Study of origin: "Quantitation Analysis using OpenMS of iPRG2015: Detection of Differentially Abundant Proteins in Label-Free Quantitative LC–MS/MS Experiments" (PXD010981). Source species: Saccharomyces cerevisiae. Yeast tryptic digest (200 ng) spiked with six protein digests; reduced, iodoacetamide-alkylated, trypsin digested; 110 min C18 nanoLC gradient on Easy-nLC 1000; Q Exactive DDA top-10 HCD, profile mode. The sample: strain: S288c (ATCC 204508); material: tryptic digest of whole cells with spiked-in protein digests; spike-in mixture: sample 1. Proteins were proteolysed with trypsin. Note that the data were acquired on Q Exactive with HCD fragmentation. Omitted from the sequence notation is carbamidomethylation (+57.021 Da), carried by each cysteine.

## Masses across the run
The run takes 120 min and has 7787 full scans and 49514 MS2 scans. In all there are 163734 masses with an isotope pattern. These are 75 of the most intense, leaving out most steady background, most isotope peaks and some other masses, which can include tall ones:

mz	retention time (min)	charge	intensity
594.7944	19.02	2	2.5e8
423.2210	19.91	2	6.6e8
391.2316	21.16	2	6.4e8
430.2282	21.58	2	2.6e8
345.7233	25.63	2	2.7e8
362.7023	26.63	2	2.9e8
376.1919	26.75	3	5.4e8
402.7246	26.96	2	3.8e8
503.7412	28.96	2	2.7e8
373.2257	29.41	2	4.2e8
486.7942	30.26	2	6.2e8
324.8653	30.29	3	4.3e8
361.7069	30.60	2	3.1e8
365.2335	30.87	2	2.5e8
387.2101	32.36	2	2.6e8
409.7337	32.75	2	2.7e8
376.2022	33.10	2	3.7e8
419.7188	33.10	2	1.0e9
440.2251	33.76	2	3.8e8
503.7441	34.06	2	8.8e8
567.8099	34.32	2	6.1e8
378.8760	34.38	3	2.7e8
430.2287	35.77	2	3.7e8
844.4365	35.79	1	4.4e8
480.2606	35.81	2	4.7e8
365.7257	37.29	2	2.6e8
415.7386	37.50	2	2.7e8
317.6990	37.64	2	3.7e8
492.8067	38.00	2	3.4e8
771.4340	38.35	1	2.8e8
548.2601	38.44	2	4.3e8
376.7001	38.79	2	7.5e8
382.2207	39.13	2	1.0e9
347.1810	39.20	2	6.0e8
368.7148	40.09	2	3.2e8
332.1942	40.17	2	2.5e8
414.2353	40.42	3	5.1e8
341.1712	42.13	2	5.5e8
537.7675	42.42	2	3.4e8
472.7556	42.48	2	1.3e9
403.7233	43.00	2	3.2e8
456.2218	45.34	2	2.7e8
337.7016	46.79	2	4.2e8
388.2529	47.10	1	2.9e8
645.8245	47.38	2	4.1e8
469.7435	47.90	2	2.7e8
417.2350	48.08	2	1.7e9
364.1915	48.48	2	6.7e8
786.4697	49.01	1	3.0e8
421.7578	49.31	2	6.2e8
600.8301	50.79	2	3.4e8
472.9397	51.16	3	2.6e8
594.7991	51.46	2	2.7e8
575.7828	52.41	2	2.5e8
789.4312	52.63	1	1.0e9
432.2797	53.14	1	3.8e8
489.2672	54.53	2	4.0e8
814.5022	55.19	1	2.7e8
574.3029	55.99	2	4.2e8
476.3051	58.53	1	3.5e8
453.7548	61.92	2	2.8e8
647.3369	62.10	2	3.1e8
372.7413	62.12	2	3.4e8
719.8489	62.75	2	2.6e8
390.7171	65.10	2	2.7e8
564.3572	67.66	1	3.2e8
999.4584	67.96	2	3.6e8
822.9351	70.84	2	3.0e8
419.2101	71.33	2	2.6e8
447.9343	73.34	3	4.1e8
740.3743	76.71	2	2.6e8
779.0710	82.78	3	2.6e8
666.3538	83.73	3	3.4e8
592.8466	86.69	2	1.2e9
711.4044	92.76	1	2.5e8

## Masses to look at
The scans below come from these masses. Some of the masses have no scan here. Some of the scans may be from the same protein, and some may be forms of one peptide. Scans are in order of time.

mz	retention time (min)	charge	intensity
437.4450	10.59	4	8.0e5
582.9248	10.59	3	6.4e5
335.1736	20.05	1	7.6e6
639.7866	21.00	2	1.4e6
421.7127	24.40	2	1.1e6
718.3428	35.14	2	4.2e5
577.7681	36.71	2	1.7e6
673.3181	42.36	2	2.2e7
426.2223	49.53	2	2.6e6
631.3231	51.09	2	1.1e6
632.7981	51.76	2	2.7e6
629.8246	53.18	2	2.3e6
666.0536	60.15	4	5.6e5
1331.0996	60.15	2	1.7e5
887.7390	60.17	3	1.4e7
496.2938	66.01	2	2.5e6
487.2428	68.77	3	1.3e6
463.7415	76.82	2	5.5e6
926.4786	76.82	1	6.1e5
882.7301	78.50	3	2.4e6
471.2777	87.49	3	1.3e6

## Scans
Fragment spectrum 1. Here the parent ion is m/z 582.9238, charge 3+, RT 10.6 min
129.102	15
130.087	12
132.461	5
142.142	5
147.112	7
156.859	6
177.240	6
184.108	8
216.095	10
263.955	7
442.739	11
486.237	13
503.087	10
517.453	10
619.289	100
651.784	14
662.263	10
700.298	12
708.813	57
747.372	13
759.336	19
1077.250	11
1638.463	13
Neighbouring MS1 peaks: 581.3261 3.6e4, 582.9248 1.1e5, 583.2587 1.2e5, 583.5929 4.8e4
Peak annotations:
147.11	y(1) +K
619.29	y(5)
747.37	y(6) +K
486.24	y(8)^2+ +SH
651.78	y(11)^2+ +DDT
708.81	y(12)^2+ +N
759.34	y(13)^2+ +T
129.10	y(1)-H2O
130.09	y(1)-NH3
700.30	y(12)-NH3^2+
216.10	internal-TN
Putative IDs:
#1 AGTTNDDTSHKPCSQK | probable

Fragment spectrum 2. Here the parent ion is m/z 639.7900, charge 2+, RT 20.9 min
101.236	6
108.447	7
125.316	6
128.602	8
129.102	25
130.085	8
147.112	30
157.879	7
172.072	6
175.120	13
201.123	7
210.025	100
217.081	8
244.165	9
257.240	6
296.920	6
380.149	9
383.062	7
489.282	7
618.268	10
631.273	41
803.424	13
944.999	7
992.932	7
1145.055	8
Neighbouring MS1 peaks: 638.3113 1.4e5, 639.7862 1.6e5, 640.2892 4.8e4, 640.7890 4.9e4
Peak annotations: -
Putative IDs: unassigned

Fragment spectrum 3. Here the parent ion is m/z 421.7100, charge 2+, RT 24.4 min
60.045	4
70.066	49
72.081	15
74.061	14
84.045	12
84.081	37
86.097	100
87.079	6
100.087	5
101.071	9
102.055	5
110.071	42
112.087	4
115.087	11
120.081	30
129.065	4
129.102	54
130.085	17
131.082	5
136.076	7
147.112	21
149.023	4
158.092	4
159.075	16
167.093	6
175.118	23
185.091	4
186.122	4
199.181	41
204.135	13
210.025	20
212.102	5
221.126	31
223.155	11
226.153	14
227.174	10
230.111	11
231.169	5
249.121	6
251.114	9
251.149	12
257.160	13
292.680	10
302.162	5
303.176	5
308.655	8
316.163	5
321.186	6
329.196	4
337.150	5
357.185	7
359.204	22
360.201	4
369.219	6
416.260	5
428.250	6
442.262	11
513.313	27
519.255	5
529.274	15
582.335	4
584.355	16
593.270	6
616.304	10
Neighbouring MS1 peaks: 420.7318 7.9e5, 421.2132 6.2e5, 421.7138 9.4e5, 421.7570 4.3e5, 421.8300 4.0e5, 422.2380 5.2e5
Peak annotations:
147.11	y(1) +K
204.14	y(2) +G
251.15	b(2) +HL
129.10	y(1)-H2O
130.09	y(1)-NH3
186.12	y(2)-H2O
223.16	a(2)
84.08	imm. K-NH3
86.10	imm. L/I
110.07	imm. H
Putative IDs:
#1 HLCLDGK | probable

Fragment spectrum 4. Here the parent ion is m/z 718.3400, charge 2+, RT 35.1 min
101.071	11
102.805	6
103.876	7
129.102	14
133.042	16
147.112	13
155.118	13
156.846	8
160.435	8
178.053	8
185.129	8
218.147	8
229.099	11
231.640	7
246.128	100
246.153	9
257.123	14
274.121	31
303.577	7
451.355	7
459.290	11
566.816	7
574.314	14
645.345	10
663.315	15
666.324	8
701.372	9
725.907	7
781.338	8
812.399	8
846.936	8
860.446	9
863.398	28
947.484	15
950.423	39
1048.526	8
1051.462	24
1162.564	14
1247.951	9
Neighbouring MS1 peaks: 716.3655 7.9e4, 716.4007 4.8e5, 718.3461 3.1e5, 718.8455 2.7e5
Peak annotations:
147.11	y(1) +K
218.15	y(2) +A
459.29	y(5) +GAI
574.31	y(6) +N(deam)
645.35	y(7) +A
860.45	y(9) +TN
947.48	y(10) +S
1048.53	y(11) +T
1162.56	y(12) +N
274.12	b(2) +CL
129.10	y(1)-H2O
133.04	a(1)
246.13	a(2)
185.13	internal-AI
Putative IDs:
#1 CLNTSTNAN(deam)GAIAK | secure

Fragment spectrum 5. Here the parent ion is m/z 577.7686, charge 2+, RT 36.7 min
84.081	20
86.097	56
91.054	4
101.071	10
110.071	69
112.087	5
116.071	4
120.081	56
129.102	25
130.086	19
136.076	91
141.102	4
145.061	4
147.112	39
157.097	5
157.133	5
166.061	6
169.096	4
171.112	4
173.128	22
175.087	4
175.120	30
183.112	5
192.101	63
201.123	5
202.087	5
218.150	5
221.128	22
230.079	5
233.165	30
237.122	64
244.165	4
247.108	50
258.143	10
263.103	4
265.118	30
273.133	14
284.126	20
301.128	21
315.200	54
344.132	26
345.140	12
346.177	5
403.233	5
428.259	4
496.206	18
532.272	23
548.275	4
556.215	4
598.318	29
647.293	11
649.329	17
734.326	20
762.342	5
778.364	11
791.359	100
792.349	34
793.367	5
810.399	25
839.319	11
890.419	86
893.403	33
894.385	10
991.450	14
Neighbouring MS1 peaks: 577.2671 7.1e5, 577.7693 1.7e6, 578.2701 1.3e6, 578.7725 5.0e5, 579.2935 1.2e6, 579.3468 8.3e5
Peak annotations:
175.12	y(1) +R
403.23	y(3) +VE
532.27	y(4) +E
647.29	y(5) +D
734.33	y(6) +S
791.36	y(7) +G
890.42	y(8) +V
991.45	y(9) +T
265.12	b(2) +YT
247.11	b(2)-H2O
346.18	b(3)-H2O
237.12	a(2)
258.14	internal-TVG
112.09	imm. R-NH3
136.08	imm. Y
Putative IDs:
#1 YTVGSDEVER | secure

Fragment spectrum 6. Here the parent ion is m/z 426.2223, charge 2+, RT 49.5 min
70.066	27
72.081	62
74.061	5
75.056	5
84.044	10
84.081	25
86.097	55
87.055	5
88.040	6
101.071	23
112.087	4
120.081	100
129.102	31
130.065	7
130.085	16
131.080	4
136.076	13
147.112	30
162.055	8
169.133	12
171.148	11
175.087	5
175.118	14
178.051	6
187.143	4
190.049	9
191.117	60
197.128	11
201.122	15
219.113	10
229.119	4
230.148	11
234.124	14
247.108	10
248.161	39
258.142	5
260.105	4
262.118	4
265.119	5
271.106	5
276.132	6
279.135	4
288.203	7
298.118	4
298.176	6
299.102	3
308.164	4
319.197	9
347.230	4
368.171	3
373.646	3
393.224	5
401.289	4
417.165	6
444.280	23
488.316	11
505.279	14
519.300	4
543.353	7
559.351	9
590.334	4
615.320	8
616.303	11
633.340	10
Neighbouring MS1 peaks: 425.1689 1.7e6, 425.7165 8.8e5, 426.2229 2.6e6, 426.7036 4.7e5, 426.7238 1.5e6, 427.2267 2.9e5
Peak annotations:
147.11	y(1) +K
519.30	y(4) +IMQ
590.33	y(5) +A
262.12	b(2) +NF
129.10	y(1)-H2O
130.09	y(1)-NH3
258.14	y(2)-NH3
87.06	a(1)
234.12	a(2)
84.04	imm. Q-NH3
84.08	imm. K-NH3
86.10	imm. L/I
101.07	imm. Q
120.08	imm. F
Putative IDs:
#1 NFAIMQK | favoured
#2 FNAVCLK | outside chance
Another sequence also explains some of the peaks.

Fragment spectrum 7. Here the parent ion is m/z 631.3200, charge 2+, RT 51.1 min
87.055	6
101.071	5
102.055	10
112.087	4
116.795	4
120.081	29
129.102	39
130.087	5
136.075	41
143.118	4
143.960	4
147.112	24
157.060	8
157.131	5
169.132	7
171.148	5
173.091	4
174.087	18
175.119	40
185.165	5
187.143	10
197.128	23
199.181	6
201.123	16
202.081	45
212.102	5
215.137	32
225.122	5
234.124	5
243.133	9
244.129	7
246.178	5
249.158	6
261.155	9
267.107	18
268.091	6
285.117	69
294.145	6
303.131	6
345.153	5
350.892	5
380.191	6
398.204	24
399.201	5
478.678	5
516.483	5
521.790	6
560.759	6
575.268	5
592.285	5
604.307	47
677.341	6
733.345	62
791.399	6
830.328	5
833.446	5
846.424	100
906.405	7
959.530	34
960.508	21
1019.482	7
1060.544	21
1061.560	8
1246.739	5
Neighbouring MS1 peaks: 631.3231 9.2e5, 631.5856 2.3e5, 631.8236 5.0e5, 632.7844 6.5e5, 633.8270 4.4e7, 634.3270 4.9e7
Peak annotations:
175.12	y(1) +R
604.31	y(5)
733.35	y(6) +E
846.42	y(7) +L
959.53	y(8) +I
1060.54	y(9) +T
202.08	b(2) +NS
303.13	b(3) +T
294.15	y(5)-NH3^2+
521.79	y(9)-H2O^2+
285.12	b(3)-H2O
398.20	b(4)-H2O
87.06	a(1)
174.09	a(2)
187.14	internal-TI-CO
197.13	internal-TI-H2O
215.14	internal-TI
225.12	internal-LE-H2O
243.13	internal-LE
102.06	imm. E
112.09	imm. R-NH3
Putative IDs:
#1 NSTILESNIDR | secure

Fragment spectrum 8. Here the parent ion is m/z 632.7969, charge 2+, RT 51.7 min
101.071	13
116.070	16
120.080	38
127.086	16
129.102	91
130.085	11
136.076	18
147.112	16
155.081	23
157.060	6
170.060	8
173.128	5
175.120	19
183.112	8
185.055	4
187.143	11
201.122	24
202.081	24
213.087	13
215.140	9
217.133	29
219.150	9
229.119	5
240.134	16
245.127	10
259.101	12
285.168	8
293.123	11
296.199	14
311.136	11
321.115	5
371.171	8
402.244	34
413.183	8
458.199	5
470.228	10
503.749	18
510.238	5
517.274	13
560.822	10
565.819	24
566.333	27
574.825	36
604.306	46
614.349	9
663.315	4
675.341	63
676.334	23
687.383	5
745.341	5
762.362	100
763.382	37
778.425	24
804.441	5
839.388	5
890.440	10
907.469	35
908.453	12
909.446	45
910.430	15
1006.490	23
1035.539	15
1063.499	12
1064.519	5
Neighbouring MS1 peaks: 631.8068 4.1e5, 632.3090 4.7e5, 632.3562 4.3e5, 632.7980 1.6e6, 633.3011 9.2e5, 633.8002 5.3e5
Peak annotations:
175.12	y(1) +R
402.24	y(3) +LN
517.27	y(4) +D
604.31	y(5) +S
675.34	y(6) +A
762.36	y(7) +S
909.45	y(8) +F
1006.49	y(9) +P
503.75	y(9)^2+
1063.50	y(10) +G
202.08	b(2) +SN
259.10	b(3) +G
745.34	y(7)-NH3
185.06	b(2)-NH3
120.08	imm. F
Putative IDs:
#1 SNGPFSASDLNR | secure

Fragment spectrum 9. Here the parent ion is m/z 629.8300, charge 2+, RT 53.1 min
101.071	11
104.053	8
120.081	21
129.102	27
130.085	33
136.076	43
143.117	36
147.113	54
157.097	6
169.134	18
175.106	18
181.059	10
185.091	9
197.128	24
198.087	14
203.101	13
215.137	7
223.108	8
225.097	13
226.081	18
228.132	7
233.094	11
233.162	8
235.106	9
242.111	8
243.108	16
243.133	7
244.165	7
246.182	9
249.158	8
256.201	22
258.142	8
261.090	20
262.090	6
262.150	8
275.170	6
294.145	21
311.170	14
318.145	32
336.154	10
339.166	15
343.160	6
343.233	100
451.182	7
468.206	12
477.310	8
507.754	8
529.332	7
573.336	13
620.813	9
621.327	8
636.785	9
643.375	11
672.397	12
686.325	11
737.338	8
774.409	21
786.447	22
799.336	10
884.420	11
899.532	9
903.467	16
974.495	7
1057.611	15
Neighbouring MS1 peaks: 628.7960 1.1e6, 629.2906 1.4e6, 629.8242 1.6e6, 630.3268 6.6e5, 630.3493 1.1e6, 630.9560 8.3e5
Peak annotations:
147.11	y(1) +K
246.18	y(2) +V
343.23	y(3) +P
529.33	y(5) +SV
643.38	y(6) +N
774.41	y(7) +M
243.11	b(2) +QN
129.10	y(1)-H2O
130.09	y(1)-NH3
225.10	b(2)-H2O
226.08	b(2)-NH3
339.17	b(3)-NH3
468.21	b(4)-NH3
799.34	b(7)-H2O
101.07	a(1)
620.81	precursor-H2O^2+
104.05	imm. M
Putative IDs:
#1 QNLEMNSVPVK | probable

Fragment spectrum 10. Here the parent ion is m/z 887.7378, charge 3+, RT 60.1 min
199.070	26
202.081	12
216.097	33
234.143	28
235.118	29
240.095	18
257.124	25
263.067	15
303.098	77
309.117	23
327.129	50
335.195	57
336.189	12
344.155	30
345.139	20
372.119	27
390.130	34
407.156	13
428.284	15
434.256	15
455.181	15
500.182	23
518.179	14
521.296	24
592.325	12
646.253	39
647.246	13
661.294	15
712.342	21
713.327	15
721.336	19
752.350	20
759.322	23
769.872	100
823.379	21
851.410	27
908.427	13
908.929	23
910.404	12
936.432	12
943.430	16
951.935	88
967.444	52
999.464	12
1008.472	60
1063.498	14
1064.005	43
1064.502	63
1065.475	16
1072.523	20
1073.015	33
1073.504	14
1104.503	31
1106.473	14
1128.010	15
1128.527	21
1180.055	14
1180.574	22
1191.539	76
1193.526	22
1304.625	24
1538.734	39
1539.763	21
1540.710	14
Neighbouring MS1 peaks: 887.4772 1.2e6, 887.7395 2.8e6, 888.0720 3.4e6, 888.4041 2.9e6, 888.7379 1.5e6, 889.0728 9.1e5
Peak annotations:
234.14	y(2) +SK
335.20	y(3) +T
434.26	y(4) +V
521.30	y(5) +S
592.33	y(6) +A
752.35	y(7) +C
823.38	y(8) +A
967.44	y(10) +GS
1104.50	y(11) +H
1191.54	y(12) +S
1304.63	y(13) +I
721.34	y(14)^2+ +H
1538.73	y(15) +P
769.87	y(15)^2+
851.41	y(16)^2+ +Y
908.43	y(17)^2+ +N
951.94	y(18)^2+ +S
1008.47	y(19)^2+ +L
1072.52	y(20)^2+ +Q
1180.06	y(22)^2+ +SQ
303.10	b(2) +(ac)-ME
390.13	b(3) +S
518.18	b(4) +Q
646.25	b(5) +Q
759.32	b(6) +L
712.34	y(14)-H2O^2+
943.43	y(18)-NH3^2+
999.46	y(19)-H2O^2+
1063.50	y(20)-H2O^2+
1064.01	y(20)-NH3^2+
1128.01	y(21)-NH3^2+
372.12	b(3)-H2O
500.18	b(4)-H2O
202.08	internal-SN
216.10	internal-SQ
235.12	internal-PH
257.12	internal-QQ
327.13	internal-ESQ-H2O
344.16	internal-SQQ
345.14	internal-ESQ
908.93	y(17)^2+ iso1
1064.50	y(20)-NH3^2+ iso1
Putative IDs:
#1 (ac)-MESQQLSNYPHISHGSACASVTSK | secure

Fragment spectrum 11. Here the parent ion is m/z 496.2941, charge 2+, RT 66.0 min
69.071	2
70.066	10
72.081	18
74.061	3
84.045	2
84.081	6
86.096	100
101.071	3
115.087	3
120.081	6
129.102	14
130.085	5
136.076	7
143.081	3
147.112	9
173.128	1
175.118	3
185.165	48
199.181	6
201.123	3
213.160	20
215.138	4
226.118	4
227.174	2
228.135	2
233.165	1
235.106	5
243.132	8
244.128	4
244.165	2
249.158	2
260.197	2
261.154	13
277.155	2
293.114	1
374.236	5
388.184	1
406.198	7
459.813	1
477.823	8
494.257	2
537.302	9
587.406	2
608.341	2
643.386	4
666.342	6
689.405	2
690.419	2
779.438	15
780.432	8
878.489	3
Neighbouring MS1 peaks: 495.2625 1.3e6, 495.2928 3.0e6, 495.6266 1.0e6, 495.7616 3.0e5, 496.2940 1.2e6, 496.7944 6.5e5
Peak annotations:
147.11	y(1) +K
261.15	y(2) +N
374.24	y(3) +L
537.30	y(4) +Y
666.34	y(5) +E
779.44	y(6) +L
878.49	y(7) +V
213.16	b(2) +IV
129.10	y(1)-H2O
130.09	y(1)-NH3
244.13	y(2)-NH3
185.17	a(2)
215.14	internal-LE-CO
228.14	internal-LN
243.13	internal-LE
249.16	internal-YL-CO
277.16	internal-YL
293.11	internal-EY
388.18	internal-LEY-H2O
406.20	internal-LEY
72.08	imm. V
84.05	imm. E-H2O
84.08	imm. K-NH3
86.10	imm. L/I
136.08	imm. Y
Putative IDs:
#1 IVLEYLNK | secure

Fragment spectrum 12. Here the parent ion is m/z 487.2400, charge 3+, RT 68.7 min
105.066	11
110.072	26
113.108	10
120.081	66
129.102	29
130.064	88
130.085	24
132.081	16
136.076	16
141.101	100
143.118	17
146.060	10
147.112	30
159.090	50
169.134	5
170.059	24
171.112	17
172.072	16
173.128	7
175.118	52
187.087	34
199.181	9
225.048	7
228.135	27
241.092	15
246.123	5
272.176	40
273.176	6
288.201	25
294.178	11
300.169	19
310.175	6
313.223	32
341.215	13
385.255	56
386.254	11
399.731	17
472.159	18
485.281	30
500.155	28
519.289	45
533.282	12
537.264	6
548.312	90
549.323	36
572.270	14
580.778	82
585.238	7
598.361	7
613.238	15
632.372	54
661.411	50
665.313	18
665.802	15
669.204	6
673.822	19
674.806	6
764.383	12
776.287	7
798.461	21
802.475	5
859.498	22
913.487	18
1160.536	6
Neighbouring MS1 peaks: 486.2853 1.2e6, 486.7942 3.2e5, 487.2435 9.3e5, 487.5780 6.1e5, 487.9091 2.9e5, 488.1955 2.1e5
Peak annotations:
175.12	y(1) +R
288.20	y(2) +L
385.26	y(3) +P
548.31	y(4) +Y
661.41	y(5) +I
798.46	y(6) +H
399.73	y(6)^2+
913.49	y(7) +D
537.26	y(8)^2+ +C
1160.54	y(9) +S
580.78	y(9)^2+
673.82	y(10)^2+ +W
300.17	b(2) +LW
572.27	y(9)-NH3^2+
665.31	y(10)-NH3^2+
272.18	a(2)
500.16	internal-SCDH
110.07	imm. H
136.08	imm. Y
159.09	imm. W
Putative IDs:
#1 LWSCDHIYPLR | secure

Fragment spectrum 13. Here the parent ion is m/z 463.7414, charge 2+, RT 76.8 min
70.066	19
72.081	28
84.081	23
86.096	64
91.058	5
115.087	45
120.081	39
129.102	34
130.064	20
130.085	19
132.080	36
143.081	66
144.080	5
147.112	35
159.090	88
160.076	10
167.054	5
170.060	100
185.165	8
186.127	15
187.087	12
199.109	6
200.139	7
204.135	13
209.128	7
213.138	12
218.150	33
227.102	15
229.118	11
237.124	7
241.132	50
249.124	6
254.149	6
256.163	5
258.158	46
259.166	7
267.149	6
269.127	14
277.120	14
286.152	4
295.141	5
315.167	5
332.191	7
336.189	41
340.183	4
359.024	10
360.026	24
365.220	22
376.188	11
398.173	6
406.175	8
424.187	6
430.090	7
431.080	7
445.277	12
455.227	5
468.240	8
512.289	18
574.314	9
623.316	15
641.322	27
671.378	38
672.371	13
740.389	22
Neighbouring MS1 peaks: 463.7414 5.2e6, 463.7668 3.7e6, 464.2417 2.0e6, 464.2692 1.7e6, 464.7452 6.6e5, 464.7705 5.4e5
Peak annotations:
147.11	y(1) +K
218.15	y(2) +A
365.22	y(3) +F
512.29	y(4) +F
641.32	y(5) +E
740.39	y(6) +V
286.15	b(2) +WV
129.10	y(1)-H2O
130.09	y(1)-NH3
200.14	y(2)-H2O
623.32	y(5)-H2O
258.16	a(2)
455.23	precursor-NH3^2+
376.19	internal-VEF
406.18	internal-EFF-H2O
424.19	internal-EFF
72.08	imm. V
84.08	imm. K-NH3
120.08	imm. F
159.09	imm. W
Putative IDs:
#1 WVEFFAK | secure

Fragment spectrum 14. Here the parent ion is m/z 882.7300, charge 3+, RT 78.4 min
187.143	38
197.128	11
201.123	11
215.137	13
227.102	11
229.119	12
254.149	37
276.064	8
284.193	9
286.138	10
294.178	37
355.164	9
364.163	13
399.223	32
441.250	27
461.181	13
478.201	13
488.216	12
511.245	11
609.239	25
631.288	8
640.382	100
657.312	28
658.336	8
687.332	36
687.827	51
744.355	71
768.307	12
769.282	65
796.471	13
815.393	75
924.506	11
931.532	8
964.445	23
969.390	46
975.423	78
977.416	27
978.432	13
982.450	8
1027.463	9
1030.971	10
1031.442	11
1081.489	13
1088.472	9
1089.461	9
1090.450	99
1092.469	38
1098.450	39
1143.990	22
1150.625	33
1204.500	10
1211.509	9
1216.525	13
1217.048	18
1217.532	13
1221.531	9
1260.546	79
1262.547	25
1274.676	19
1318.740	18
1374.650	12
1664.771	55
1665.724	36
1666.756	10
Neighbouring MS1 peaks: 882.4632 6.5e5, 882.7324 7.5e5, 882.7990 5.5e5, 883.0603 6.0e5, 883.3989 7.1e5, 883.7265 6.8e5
Peak annotations:
364.16	y(3) +CGK
478.20	y(4) +N
609.24	y(5) +M
769.28	y(6) +C
969.39	y(8) +SL
1098.45	y(9) +E
1211.51	y(10) +I
1664.77	y(14)
1030.97	y(18)^2+
1088.47	y(19)^2+ +D
1216.53	y(22)^2+ +GAQ
215.14	b(2) +LT
657.31	b(7)
982.45	b(10) +MGH
461.18	y(4)-NH3
1143.99	y(20)-NH3^2+
197.13	b(2)-H2O
254.15	b(3)-H2O
964.45	b(10)-H2O
187.14	a(2)
Putative IDs:
#1 LTGAQDAMGHPVQEIESLCMNCGK | secure

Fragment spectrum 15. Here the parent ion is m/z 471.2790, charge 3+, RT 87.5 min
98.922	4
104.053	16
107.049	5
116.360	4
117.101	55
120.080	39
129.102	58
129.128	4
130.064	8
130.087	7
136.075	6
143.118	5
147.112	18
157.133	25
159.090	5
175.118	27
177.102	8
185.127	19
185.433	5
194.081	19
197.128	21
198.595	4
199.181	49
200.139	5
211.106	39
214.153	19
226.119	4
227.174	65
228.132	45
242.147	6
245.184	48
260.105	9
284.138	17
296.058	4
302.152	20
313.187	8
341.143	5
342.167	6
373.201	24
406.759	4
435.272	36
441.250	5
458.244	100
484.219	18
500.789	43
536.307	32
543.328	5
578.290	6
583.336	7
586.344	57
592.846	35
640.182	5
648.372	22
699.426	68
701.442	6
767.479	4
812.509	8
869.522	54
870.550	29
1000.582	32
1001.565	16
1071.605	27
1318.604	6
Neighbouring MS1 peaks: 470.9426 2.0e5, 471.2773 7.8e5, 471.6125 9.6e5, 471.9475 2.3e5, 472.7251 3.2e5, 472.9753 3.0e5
Peak annotations:
175.12	y(1) +R
458.24	y(3) +PW
586.34	y(4) +K
699.43	y(5) +L
812.51	y(6) +L
406.76	y(6)^2+
869.52	y(7) +G
435.27	y(7)^2+
500.79	y(8)^2+ +M
1071.61	y(9) +A
536.31	y(9)^2+
592.85	y(10)^2+ +L
228.13	b(2) +VQ
648.37	y(11)-NH3^2+
211.11	b(2)-NH3
200.14	a(2)
157.13	internal-LA-CO
185.13	internal-LA
199.18	internal-LL-CO
214.15	internal-QL-CO
227.17	internal-LL
242.15	internal-QL
260.11	internal-AMG
284.14	internal-PW
302.15	internal-MGL
313.19	internal-QLA
104.05	imm. M
159.09	imm. W
Putative IDs:
#1 VQLAMGLLKPWR | secure

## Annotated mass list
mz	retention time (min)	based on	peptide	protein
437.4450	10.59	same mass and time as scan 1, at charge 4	AGTTNDDTSHKPCSQK	HAL5
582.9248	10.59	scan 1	AGTTNDDTSHKPCSQK	HAL5
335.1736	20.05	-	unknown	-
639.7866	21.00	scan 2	unknown	-
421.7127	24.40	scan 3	HLCLDGK	CAF16
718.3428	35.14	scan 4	CLNTSTNAN(deam)GAIAK	FRA1
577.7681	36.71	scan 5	YTVGSDEVER	HAL5
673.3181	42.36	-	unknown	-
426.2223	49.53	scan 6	NFAIMQK (uncertain)	FET3, if the peptide is right
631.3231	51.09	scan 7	NSTILESNIDR	SAP185
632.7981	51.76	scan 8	SNGPFSASDLNR	TAF5
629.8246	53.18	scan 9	QNLEMNSVPVK	TAF5
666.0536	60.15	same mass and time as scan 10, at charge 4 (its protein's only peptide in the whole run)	(ac)-MESQQLSNYPHISHGSACASVTSK	TY1B-PR2 (or a close relative) (rests on one peptide)
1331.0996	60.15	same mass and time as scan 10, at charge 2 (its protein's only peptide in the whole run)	(ac)-MESQQLSNYPHISHGSACASVTSK	TY1B-PR2 (or a close relative) (rests on one peptide)
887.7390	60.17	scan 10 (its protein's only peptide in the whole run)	(ac)-MESQQLSNYPHISHGSACASVTSK	TY1B-PR2 (or a close relative) (rests on one peptide)
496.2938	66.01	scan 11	IVLEYLNK	TAF5
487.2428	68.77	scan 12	LWSCDHIYPLR	TAF5
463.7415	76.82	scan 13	WVEFFAK	ZPR1
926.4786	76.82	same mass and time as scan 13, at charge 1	WVEFFAK	ZPR1
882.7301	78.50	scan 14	LTGAQDAMGHPVQEIESLCMNCGK	ZPR1
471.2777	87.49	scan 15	VQLAMGLLKPWR	CAF16

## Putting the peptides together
- Scans 1 and 5: 2 peptides of Serine/threonine-protein kinase HAL5 (HAL5, P38970). These scans cover residues 156-165 and 486-501 of its 855 residues.
- Scans 3 and 15: 2 peptides of CCR4-associated factor 16 (CAF16, P43569). These scans cover residues 58-64 and 157-168 of its 289 residues.
- Scans 8, 9, 11 and 12: 4 peptides of SAGA complex/transcription factor TFIID complex subunit TAF5 (TAF5, P38129). These scans cover residues 51-70, 308-318 and 593-603 of its 798 residues.
- Scans 13 and 14: 2 peptides of Zinc finger chaperone ZPR1 (ZPR1, P53303). These scans cover residues 36-59 and 421-427 of its 486 residues.